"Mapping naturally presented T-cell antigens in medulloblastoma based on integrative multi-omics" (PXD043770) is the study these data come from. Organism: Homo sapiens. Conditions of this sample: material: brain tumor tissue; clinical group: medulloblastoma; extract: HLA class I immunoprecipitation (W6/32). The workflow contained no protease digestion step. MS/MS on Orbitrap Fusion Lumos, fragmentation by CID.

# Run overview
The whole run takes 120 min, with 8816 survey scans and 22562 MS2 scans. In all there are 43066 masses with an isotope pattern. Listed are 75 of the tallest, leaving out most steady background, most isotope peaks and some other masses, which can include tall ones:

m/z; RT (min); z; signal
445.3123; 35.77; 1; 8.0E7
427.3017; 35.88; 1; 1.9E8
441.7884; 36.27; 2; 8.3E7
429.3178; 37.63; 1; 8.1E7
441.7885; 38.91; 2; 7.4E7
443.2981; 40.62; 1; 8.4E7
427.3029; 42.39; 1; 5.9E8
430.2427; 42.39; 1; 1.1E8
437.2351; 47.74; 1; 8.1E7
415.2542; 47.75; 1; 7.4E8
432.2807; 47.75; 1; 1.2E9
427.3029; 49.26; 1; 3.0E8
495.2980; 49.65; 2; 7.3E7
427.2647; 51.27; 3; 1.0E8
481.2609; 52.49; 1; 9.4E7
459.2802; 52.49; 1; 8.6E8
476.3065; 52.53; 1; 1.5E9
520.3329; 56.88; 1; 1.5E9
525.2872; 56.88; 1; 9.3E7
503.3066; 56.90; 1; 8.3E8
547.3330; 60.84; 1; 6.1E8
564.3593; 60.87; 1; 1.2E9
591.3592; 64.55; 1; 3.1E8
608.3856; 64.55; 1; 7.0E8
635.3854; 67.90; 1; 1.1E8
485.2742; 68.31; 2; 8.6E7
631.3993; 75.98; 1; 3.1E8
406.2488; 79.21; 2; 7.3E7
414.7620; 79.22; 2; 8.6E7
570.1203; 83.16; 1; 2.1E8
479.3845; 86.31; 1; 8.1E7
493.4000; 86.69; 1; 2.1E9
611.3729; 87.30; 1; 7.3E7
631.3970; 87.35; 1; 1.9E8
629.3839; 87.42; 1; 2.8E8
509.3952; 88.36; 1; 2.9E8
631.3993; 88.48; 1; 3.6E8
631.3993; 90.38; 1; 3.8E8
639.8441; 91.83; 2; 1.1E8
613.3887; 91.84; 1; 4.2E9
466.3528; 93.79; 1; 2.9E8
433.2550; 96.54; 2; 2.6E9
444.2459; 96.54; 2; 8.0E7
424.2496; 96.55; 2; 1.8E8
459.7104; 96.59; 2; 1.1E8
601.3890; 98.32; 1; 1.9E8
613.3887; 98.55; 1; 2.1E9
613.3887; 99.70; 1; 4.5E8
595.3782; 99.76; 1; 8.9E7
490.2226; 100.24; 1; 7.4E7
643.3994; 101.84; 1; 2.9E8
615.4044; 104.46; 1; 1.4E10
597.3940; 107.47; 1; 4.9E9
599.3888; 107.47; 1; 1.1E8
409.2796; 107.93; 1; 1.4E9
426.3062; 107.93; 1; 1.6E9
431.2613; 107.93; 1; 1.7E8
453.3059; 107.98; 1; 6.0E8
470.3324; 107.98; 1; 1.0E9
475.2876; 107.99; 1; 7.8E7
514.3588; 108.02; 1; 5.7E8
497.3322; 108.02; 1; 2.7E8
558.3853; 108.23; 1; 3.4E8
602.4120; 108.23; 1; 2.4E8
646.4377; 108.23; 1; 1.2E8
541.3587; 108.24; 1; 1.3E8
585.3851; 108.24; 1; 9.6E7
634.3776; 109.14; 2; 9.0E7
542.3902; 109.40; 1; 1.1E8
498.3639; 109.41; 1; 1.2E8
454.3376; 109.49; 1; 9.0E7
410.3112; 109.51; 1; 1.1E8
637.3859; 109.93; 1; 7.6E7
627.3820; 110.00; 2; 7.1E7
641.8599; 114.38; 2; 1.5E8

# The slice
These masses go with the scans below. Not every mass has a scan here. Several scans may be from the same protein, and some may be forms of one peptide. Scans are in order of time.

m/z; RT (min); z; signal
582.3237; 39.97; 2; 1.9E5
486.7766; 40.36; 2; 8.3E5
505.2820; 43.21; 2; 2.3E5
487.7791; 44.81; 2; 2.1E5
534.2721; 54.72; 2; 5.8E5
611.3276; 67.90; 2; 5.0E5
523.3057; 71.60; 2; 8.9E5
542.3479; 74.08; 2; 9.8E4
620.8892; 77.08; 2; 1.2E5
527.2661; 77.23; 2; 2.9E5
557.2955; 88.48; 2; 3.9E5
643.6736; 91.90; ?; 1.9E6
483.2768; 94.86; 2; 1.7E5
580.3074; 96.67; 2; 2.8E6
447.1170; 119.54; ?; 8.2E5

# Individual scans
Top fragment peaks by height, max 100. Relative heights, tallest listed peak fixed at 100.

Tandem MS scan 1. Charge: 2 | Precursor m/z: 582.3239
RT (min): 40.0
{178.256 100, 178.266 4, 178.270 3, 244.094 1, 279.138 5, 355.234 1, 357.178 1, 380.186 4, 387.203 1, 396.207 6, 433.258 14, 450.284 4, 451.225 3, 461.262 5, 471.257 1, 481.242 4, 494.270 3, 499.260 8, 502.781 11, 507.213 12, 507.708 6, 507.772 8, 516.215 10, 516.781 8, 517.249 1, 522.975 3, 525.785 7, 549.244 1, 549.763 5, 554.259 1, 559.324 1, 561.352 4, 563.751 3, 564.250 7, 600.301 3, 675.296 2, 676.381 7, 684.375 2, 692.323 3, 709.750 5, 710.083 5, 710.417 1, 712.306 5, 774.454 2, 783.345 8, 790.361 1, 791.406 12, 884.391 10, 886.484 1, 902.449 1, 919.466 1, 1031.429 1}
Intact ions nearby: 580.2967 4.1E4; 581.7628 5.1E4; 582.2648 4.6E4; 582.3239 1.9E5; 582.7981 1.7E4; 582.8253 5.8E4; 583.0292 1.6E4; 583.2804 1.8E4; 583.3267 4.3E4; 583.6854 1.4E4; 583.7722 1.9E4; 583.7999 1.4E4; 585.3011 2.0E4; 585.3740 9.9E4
Peak identities:
y3-H2O 355.234
b6-H2O++ 387.203
b6++ 396.207
b3 433.258
b8-H2O++ 507.772
b8++ 516.781
b4 561.352
b5 676.381
b6 791.406
b7 919.466
Peptide candidates:
1. RLYKDDQLL (almost certain, 99%)

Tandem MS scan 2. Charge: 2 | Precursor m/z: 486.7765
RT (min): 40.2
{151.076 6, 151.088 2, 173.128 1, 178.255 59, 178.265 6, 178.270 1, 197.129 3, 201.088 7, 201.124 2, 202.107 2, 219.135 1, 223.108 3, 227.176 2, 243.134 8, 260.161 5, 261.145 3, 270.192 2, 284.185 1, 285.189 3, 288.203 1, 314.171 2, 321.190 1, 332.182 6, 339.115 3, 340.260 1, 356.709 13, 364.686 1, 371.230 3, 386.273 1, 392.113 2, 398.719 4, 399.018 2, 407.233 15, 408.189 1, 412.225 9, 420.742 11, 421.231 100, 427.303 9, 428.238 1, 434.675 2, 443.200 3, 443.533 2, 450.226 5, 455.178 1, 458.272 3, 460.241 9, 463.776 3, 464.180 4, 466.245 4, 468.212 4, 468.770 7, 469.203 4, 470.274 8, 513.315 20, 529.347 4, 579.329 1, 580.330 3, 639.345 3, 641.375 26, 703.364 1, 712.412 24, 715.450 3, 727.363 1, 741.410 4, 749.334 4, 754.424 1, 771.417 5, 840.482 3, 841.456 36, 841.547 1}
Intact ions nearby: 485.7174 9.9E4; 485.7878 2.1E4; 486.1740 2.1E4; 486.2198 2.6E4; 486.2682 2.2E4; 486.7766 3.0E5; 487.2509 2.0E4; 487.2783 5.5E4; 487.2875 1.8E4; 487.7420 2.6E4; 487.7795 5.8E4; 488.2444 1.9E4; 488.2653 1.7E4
Peak identities:
int. LS-CO 173.128
int. AE 201.088
int. LS 201.124
y2-H2O 243.134
y2 261.145
b2 270.192
y3-H2O 314.171
b6++ 321.190
y3 332.182
b7++ 356.709
b8-H2O++ 412.225
b8++ 421.231
y4 460.241
b5 513.315
b6 641.375
y7 703.364
b7 712.412
b8 841.456
Peptide candidates:
1. RLSGVQAEL (highly likely, 95%)
2. LRDKQAEL (less likely, 5%)

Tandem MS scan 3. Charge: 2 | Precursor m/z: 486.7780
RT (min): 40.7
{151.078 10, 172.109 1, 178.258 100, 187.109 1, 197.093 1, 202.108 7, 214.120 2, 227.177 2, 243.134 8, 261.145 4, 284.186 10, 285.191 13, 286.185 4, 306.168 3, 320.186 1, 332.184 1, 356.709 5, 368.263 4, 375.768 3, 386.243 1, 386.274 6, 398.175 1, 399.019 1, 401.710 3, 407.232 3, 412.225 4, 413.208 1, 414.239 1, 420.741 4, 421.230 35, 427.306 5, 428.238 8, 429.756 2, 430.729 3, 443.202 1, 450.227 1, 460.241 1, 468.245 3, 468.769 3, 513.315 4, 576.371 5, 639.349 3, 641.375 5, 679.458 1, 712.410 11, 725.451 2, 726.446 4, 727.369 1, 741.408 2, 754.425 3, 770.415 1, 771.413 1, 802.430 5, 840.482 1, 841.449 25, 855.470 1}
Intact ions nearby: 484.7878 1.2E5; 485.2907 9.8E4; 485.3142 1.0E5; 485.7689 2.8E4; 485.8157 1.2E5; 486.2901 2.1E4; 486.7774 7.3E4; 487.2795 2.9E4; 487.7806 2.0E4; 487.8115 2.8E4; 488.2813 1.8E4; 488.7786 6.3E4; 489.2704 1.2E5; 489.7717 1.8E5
Same precursor as scan 2. The peaks in common include scan 2's b6, b7, b7++, b8, b8++, y2, y3 and y4.
Peak identities:
y2-H2O 243.134
y2 261.145
y3 332.184
b7++ 356.709
b8-H2O++ 412.225
b8++ 421.230
y4 460.241
b5 513.315
b6 641.375
b7 712.410
b8 841.449
Peptide candidates:
1. RLSGVQAEL (almost certain, 98%)

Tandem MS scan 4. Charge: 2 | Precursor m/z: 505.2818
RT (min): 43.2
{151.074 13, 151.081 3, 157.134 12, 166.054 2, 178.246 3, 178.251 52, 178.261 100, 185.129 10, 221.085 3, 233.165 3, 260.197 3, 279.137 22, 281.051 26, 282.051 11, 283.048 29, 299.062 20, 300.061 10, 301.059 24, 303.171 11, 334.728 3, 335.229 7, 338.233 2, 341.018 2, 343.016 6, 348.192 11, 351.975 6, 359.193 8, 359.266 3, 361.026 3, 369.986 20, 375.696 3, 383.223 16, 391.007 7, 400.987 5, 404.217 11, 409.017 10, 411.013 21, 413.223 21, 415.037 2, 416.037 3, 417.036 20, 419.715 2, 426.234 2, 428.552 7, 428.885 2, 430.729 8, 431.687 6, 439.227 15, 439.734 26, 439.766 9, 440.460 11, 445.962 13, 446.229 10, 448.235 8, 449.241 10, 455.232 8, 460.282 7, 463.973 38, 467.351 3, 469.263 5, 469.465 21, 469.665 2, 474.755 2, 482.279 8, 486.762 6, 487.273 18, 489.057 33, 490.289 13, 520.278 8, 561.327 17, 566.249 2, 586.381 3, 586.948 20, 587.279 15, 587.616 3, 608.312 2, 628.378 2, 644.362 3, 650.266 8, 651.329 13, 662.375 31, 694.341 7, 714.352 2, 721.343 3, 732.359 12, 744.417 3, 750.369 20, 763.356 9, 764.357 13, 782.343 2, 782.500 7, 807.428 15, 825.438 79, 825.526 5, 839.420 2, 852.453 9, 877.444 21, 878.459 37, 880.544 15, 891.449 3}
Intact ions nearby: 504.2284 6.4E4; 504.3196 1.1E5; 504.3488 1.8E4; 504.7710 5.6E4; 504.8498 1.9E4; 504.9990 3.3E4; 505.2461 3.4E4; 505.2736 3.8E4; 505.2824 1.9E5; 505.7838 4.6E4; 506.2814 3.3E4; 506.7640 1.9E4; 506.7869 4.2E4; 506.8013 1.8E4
Peak identities:
a2 157.134
b2 185.129
y2 260.197
b3 348.192
int. TEK 359.193
y7-H2O++ 404.217
y7++ 413.223
b8-H2O++ 430.729
b8++ 439.734
b4 449.241
y4 490.289
b5 520.278
y5 561.327
y6-H2O 644.362
y6 662.375
b7-H2O 732.359
b7 750.369
y7-H2O 807.428
y7 825.438
b8 878.459
Peptide candidates:
1. ALYTATEKL (almost certain, 99%)

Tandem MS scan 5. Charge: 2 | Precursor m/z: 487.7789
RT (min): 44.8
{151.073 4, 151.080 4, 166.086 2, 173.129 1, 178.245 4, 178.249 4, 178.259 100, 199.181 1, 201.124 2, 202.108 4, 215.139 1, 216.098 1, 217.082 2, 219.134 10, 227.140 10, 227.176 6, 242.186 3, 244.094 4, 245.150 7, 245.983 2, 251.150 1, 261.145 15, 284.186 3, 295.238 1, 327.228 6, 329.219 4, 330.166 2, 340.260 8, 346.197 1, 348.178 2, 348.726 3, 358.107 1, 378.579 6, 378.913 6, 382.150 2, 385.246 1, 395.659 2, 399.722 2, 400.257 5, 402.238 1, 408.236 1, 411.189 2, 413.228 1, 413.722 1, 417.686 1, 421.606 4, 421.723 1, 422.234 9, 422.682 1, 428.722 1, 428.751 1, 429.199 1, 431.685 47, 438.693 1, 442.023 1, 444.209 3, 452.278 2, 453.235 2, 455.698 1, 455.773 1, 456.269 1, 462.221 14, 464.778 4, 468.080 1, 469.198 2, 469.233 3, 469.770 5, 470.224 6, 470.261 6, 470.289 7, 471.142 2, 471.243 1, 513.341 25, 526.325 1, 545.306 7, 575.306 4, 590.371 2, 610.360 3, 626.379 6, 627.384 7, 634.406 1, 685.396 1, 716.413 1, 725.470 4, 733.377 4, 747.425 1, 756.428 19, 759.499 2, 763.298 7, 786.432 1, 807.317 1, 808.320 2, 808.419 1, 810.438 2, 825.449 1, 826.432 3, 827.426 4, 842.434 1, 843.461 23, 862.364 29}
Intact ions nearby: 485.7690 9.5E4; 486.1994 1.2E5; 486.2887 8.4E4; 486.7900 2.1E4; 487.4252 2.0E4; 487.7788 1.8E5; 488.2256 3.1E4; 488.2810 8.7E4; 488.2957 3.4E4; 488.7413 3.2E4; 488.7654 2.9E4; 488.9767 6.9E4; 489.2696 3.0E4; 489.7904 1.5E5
Peak identities:
y2-H2O 201.124
y2 219.134
b2 242.186
b3 329.219
y3-H2O 330.166
y3 348.178
int. LSAL 385.246
b4 400.257
b8-H2O++ 413.228
b8-NH3++ 413.722
b8++ 422.234
y4-H2O 444.209
y4 462.221
b5 513.341
y5 575.306
b6-NH3 610.360
b6 627.384
y7 733.377
b7 756.428
b8-H2O 825.449
b8-NH3 826.432
b8 843.461
Peptide candidates:
1. KLSALNESL (almost certain, 99%)

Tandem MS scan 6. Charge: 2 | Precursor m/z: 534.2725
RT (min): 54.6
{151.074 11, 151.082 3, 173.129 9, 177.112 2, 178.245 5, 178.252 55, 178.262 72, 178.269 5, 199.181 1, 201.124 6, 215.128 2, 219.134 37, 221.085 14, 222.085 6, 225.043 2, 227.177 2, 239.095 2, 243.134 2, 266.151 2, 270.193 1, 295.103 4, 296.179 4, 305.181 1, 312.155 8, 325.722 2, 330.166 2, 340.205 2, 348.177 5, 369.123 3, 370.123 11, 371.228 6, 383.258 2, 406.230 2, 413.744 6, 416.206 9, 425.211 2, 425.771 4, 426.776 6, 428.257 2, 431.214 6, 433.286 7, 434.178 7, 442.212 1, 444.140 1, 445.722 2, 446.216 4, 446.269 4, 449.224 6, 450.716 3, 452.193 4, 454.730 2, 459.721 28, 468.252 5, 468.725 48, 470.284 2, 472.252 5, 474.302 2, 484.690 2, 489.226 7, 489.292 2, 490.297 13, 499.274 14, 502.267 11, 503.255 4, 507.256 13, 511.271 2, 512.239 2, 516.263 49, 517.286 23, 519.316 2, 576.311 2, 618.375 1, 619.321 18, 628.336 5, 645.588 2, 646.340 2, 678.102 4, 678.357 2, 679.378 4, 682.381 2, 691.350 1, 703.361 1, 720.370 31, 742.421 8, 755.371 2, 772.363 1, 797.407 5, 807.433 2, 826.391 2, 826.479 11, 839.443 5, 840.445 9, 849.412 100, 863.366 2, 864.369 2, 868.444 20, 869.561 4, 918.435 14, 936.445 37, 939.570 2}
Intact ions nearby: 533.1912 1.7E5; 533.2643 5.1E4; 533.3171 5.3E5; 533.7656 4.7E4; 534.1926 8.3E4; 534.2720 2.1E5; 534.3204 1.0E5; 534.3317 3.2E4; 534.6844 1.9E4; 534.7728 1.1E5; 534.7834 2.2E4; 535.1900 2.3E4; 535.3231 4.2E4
Peak identities:
y2-H2O 201.124
y2 219.134
b2 270.193
y3-H2O 330.166
y3 348.177
b7-H2O++ 416.206
b7++ 425.211
y4-H2O 431.214
y4 449.224
b8-H2O++ 459.721
b8++ 468.725
b4 472.252
b5 619.321
b6 720.370
b7 849.412
b8-H2O 918.435
b8 936.445
Peptide candidates:
1. RLSDFTESL (almost certain, 99%)

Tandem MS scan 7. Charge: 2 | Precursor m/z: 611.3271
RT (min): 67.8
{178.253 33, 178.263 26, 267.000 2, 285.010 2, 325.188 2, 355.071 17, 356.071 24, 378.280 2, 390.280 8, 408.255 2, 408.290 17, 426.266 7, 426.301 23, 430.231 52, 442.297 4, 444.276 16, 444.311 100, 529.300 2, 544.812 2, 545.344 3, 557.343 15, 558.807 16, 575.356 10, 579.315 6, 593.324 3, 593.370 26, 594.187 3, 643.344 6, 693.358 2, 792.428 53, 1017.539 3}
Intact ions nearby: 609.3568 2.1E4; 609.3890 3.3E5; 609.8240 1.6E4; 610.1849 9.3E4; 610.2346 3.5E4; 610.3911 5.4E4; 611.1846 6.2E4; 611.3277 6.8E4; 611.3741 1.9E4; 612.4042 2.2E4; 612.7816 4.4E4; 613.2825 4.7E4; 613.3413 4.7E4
Peak identities:
int. VPQ 325.188
y4 430.231
y5 529.300
b6 579.315
y6 643.344
b7 693.358
b8 792.428
b10 1017.539
Peptide candidates:
1. DLGPPVNVPQVS (highly likely, 90%)

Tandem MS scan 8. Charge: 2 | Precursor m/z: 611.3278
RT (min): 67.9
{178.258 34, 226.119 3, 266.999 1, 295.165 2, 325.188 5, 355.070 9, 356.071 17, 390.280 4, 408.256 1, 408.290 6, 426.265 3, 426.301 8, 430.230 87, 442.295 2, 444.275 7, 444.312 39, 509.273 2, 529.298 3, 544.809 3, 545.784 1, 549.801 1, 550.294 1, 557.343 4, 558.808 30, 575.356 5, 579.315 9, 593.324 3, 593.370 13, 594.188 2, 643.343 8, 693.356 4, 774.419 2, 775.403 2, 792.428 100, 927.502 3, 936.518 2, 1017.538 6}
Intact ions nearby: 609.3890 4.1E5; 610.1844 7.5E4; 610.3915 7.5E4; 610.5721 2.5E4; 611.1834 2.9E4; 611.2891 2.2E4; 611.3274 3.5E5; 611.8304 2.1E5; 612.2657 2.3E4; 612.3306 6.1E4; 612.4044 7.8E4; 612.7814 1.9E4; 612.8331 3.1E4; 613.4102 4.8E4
Same precursor as scan 7 and at about the same time. Shared peaks include that scan's b6, b7, b8, b10, y4, y5 and y6.
Peak identities:
int. PQ 226.119
int. VPQ 325.188
y4 430.230
y5 529.298
b6 579.315
y6 643.343
b7 693.356
b8-H2O 774.419
b8-NH3 775.403
b8 792.428
y9 936.518
b10 1017.538
Peptide candidates:
1. DLGPPVNVPQVS (highly likely, 90%)

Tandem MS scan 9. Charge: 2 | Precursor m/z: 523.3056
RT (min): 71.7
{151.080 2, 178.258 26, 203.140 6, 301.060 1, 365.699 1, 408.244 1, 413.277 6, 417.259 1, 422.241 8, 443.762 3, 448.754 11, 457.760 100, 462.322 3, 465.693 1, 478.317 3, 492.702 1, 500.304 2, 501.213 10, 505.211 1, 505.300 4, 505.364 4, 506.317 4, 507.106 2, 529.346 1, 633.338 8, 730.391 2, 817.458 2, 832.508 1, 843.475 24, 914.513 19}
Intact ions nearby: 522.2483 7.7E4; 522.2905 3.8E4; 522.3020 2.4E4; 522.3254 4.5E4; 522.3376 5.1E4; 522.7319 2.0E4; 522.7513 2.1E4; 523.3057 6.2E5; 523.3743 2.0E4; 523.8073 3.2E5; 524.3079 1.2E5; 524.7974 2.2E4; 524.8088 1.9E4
Peak identities:
y2 203.140
b6++ 365.699
y4 413.277
b3 417.259
b7++ 422.241
b8-H2O++ 448.754
b8++ 457.760
b4-H2O 500.304
b5 633.338
b6 730.391
b7 843.475
b8 914.513
Peptide candidates:
1. RLFTDPLAL (almost certain, 99%)

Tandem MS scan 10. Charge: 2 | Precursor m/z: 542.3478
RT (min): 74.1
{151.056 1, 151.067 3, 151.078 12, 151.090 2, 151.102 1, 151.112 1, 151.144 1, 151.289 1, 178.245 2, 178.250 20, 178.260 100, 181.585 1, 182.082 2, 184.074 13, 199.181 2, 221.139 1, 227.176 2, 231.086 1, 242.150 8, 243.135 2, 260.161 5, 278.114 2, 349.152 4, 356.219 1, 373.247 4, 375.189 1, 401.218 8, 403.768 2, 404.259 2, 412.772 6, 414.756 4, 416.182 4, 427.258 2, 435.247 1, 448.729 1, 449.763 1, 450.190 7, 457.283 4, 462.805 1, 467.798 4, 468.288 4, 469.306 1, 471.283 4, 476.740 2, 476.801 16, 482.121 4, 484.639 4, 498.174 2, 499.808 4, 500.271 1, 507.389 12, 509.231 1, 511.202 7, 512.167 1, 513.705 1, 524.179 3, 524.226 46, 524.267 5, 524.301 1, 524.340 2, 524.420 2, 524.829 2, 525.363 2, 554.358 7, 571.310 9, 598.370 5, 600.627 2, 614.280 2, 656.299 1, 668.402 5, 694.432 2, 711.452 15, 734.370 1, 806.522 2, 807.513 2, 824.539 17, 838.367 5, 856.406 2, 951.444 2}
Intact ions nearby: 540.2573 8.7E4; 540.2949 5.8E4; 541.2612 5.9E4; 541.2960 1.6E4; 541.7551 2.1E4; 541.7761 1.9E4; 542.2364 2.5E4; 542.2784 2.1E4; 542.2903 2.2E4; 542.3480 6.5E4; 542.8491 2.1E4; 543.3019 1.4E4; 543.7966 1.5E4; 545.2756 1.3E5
Peak identities:
y2-H2O 242.150
y2-NH3 243.135
y2 260.161
y3-NH3 356.219
y3 373.247
b7-H2O++ 403.768
b7-NH3++ 404.259
b7++ 412.772
b8-H2O++ 467.798
b8-NH3++ 468.288
b8++ 476.801
b6-NH3 694.432
b6 711.452
b7-H2O 806.522
b7-NH3 807.513
b7 824.539
Peptide candidates:
1. KKVVQQLQL (about even, 60%)
2. QRSLLLLQL (less likely, 10%)
3. something else (less likely, 30%)

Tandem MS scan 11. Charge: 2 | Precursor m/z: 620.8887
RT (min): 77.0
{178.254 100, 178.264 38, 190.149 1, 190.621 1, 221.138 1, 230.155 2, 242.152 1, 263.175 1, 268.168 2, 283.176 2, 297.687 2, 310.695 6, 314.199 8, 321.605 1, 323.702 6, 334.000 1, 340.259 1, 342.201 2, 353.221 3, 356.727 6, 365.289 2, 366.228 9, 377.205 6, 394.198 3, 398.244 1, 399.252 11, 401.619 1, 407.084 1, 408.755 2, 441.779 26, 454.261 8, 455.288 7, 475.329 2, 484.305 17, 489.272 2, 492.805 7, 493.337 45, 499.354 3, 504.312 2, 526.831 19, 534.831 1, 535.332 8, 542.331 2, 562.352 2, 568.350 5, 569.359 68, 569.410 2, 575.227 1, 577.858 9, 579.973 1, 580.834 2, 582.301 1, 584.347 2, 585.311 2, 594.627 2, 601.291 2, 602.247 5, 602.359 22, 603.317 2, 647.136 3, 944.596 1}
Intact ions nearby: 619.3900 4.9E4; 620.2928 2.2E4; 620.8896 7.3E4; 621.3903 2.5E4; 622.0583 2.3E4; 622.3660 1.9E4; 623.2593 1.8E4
Peak identities: none
Peptide candidates: no confident match

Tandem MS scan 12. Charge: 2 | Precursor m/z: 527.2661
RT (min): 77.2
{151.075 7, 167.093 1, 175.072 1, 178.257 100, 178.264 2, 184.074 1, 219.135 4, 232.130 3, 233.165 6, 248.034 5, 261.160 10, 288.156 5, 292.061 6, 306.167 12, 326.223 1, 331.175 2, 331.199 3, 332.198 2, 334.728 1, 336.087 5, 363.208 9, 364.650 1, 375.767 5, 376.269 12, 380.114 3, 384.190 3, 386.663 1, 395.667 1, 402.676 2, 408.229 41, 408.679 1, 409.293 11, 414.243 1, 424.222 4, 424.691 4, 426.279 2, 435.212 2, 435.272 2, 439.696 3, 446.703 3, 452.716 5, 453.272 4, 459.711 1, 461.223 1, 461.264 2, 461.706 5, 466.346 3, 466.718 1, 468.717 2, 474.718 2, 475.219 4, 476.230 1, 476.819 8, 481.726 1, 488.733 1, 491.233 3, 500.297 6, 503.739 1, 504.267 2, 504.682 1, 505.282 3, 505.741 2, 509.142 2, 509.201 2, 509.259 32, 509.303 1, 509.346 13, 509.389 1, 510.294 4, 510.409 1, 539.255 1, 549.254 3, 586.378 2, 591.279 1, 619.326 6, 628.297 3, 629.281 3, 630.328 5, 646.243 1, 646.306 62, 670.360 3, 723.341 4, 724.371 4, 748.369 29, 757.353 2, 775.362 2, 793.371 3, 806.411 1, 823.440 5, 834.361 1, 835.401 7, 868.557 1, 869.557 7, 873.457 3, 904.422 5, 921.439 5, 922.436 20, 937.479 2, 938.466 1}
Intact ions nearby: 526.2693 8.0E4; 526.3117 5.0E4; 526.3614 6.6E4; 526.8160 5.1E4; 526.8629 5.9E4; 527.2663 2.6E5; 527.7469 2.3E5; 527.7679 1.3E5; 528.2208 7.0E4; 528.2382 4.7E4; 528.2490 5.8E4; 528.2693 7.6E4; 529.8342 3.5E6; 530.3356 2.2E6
Peak identities:
y2 219.135
a2 233.165
b2 261.160
y3-H2O 288.156
y3 306.167
b3 408.229
y4 435.212
b4 505.282
y5 549.254
b5 619.326
y6-H2O 628.297
y6-NH3 629.281
y6 646.306
b6 748.369
y7-H2O 775.362
y7 793.371
b7 835.401
b8-H2O 904.422
b8 922.436
Peptide candidates:
1. FLFPNESSL (almost certain, 99%)

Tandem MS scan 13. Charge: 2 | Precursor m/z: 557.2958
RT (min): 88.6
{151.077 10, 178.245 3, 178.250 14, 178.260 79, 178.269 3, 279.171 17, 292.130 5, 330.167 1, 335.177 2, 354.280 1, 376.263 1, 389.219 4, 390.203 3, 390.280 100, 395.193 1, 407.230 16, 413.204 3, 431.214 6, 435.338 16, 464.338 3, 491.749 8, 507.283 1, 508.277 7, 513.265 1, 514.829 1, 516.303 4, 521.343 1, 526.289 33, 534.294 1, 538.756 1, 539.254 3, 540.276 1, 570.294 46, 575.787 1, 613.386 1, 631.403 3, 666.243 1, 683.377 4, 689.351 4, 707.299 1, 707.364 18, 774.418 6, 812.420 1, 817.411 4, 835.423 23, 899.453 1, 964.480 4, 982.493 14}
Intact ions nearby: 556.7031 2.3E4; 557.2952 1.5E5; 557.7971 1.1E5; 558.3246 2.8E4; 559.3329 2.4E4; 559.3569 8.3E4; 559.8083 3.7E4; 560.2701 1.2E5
Peak identities:
y2 279.171
int. YQ 292.130
int. LSE 330.167
y3-H2O 389.219
y3-NH3 390.203
y3 407.230
b4-H2O 413.204
b4 431.214
b5-H2O 526.289
y4 570.294
y5 683.377
b6-H2O 689.351
b6 707.364
y6 812.420
b7-H2O 817.411
b7 835.423
y7 899.453
b8-H2O 964.480
b8 982.493
Peptide candidates:
1. TLSEIYQFL (almost certain, 99%)

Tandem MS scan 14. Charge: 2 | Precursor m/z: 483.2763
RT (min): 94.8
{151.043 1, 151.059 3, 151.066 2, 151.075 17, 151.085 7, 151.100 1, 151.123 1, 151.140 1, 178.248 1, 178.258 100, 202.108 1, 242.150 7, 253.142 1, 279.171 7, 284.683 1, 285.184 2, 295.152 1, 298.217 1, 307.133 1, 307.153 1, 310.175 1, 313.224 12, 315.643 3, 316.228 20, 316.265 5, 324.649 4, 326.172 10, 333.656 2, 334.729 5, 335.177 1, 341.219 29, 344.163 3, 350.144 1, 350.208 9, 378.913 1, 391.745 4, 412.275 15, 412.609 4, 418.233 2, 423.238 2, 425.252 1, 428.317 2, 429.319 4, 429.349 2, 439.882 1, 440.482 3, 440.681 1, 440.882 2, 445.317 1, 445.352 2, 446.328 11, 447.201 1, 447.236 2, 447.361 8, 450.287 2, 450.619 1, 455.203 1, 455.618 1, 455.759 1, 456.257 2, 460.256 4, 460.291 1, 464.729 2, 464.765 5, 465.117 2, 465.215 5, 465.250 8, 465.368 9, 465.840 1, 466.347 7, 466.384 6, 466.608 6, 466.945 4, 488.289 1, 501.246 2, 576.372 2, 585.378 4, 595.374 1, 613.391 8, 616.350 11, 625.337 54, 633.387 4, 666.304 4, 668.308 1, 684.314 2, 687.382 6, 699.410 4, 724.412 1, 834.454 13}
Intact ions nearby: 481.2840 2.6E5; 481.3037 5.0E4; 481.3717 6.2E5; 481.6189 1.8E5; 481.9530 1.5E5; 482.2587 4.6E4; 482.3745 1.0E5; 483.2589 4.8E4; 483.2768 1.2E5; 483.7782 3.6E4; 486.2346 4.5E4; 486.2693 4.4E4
Peak identities:
b3 242.150
y2 279.171
a4 313.224
b4 341.219
y3 350.208
y4-H2O 460.256
a5 460.291
b5 488.289
b6 616.350
y5 625.337
b7 687.382
y6 724.412
b8 834.454
Peptide candidates:
1. GLAVFQAFL (almost certain, 99%)

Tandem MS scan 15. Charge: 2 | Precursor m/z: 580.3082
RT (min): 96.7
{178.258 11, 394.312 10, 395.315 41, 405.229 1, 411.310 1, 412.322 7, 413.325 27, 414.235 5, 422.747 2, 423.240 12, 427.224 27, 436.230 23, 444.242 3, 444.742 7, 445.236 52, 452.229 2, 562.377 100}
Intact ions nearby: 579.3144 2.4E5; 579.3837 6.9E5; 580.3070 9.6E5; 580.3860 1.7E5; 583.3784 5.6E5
Peak identities: none
Peptide candidates: not identified

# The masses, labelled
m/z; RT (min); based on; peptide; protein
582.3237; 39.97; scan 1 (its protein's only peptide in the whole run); RLYKDDQLL; ELOB (rests on one peptide)
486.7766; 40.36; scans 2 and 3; RLSGVQAEL; CROCC
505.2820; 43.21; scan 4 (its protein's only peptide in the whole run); ALYTATEKL; CLIP1 (rests on one peptide)
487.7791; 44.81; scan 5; KLSALNESL; CROCC (or a close relative)
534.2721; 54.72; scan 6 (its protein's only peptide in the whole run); RLSDFTESL; SPAST (rests on one peptide)
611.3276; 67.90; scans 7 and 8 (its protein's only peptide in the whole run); DLGPPVNVPQVS; AP2B1 (rests on one peptide)
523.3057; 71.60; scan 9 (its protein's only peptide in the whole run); RLFTDPLAL; SIPA1 (rests on one peptide)
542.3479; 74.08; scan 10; KKVVQQLQL (uncertain); -
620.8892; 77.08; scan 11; unassigned; -
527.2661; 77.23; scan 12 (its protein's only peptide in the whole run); FLFPNESSL; CPED1 (rests on one peptide)
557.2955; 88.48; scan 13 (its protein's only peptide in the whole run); TLSEIYQFL; FOXF1 (or a close relative) (rests on one peptide)
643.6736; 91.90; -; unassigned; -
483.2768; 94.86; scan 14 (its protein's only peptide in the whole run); GLAVFQAFL; RGS3 (rests on one peptide)
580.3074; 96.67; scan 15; unassigned; -
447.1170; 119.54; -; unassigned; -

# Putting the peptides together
- Scans 2, 3 and 5: 2 peptides of Rootletin (CROCC, Q5TZA2). These scans cover residues 740-748 and 1573-1581 of its 2017 residues. 1 of the peptides could also come from a close relative.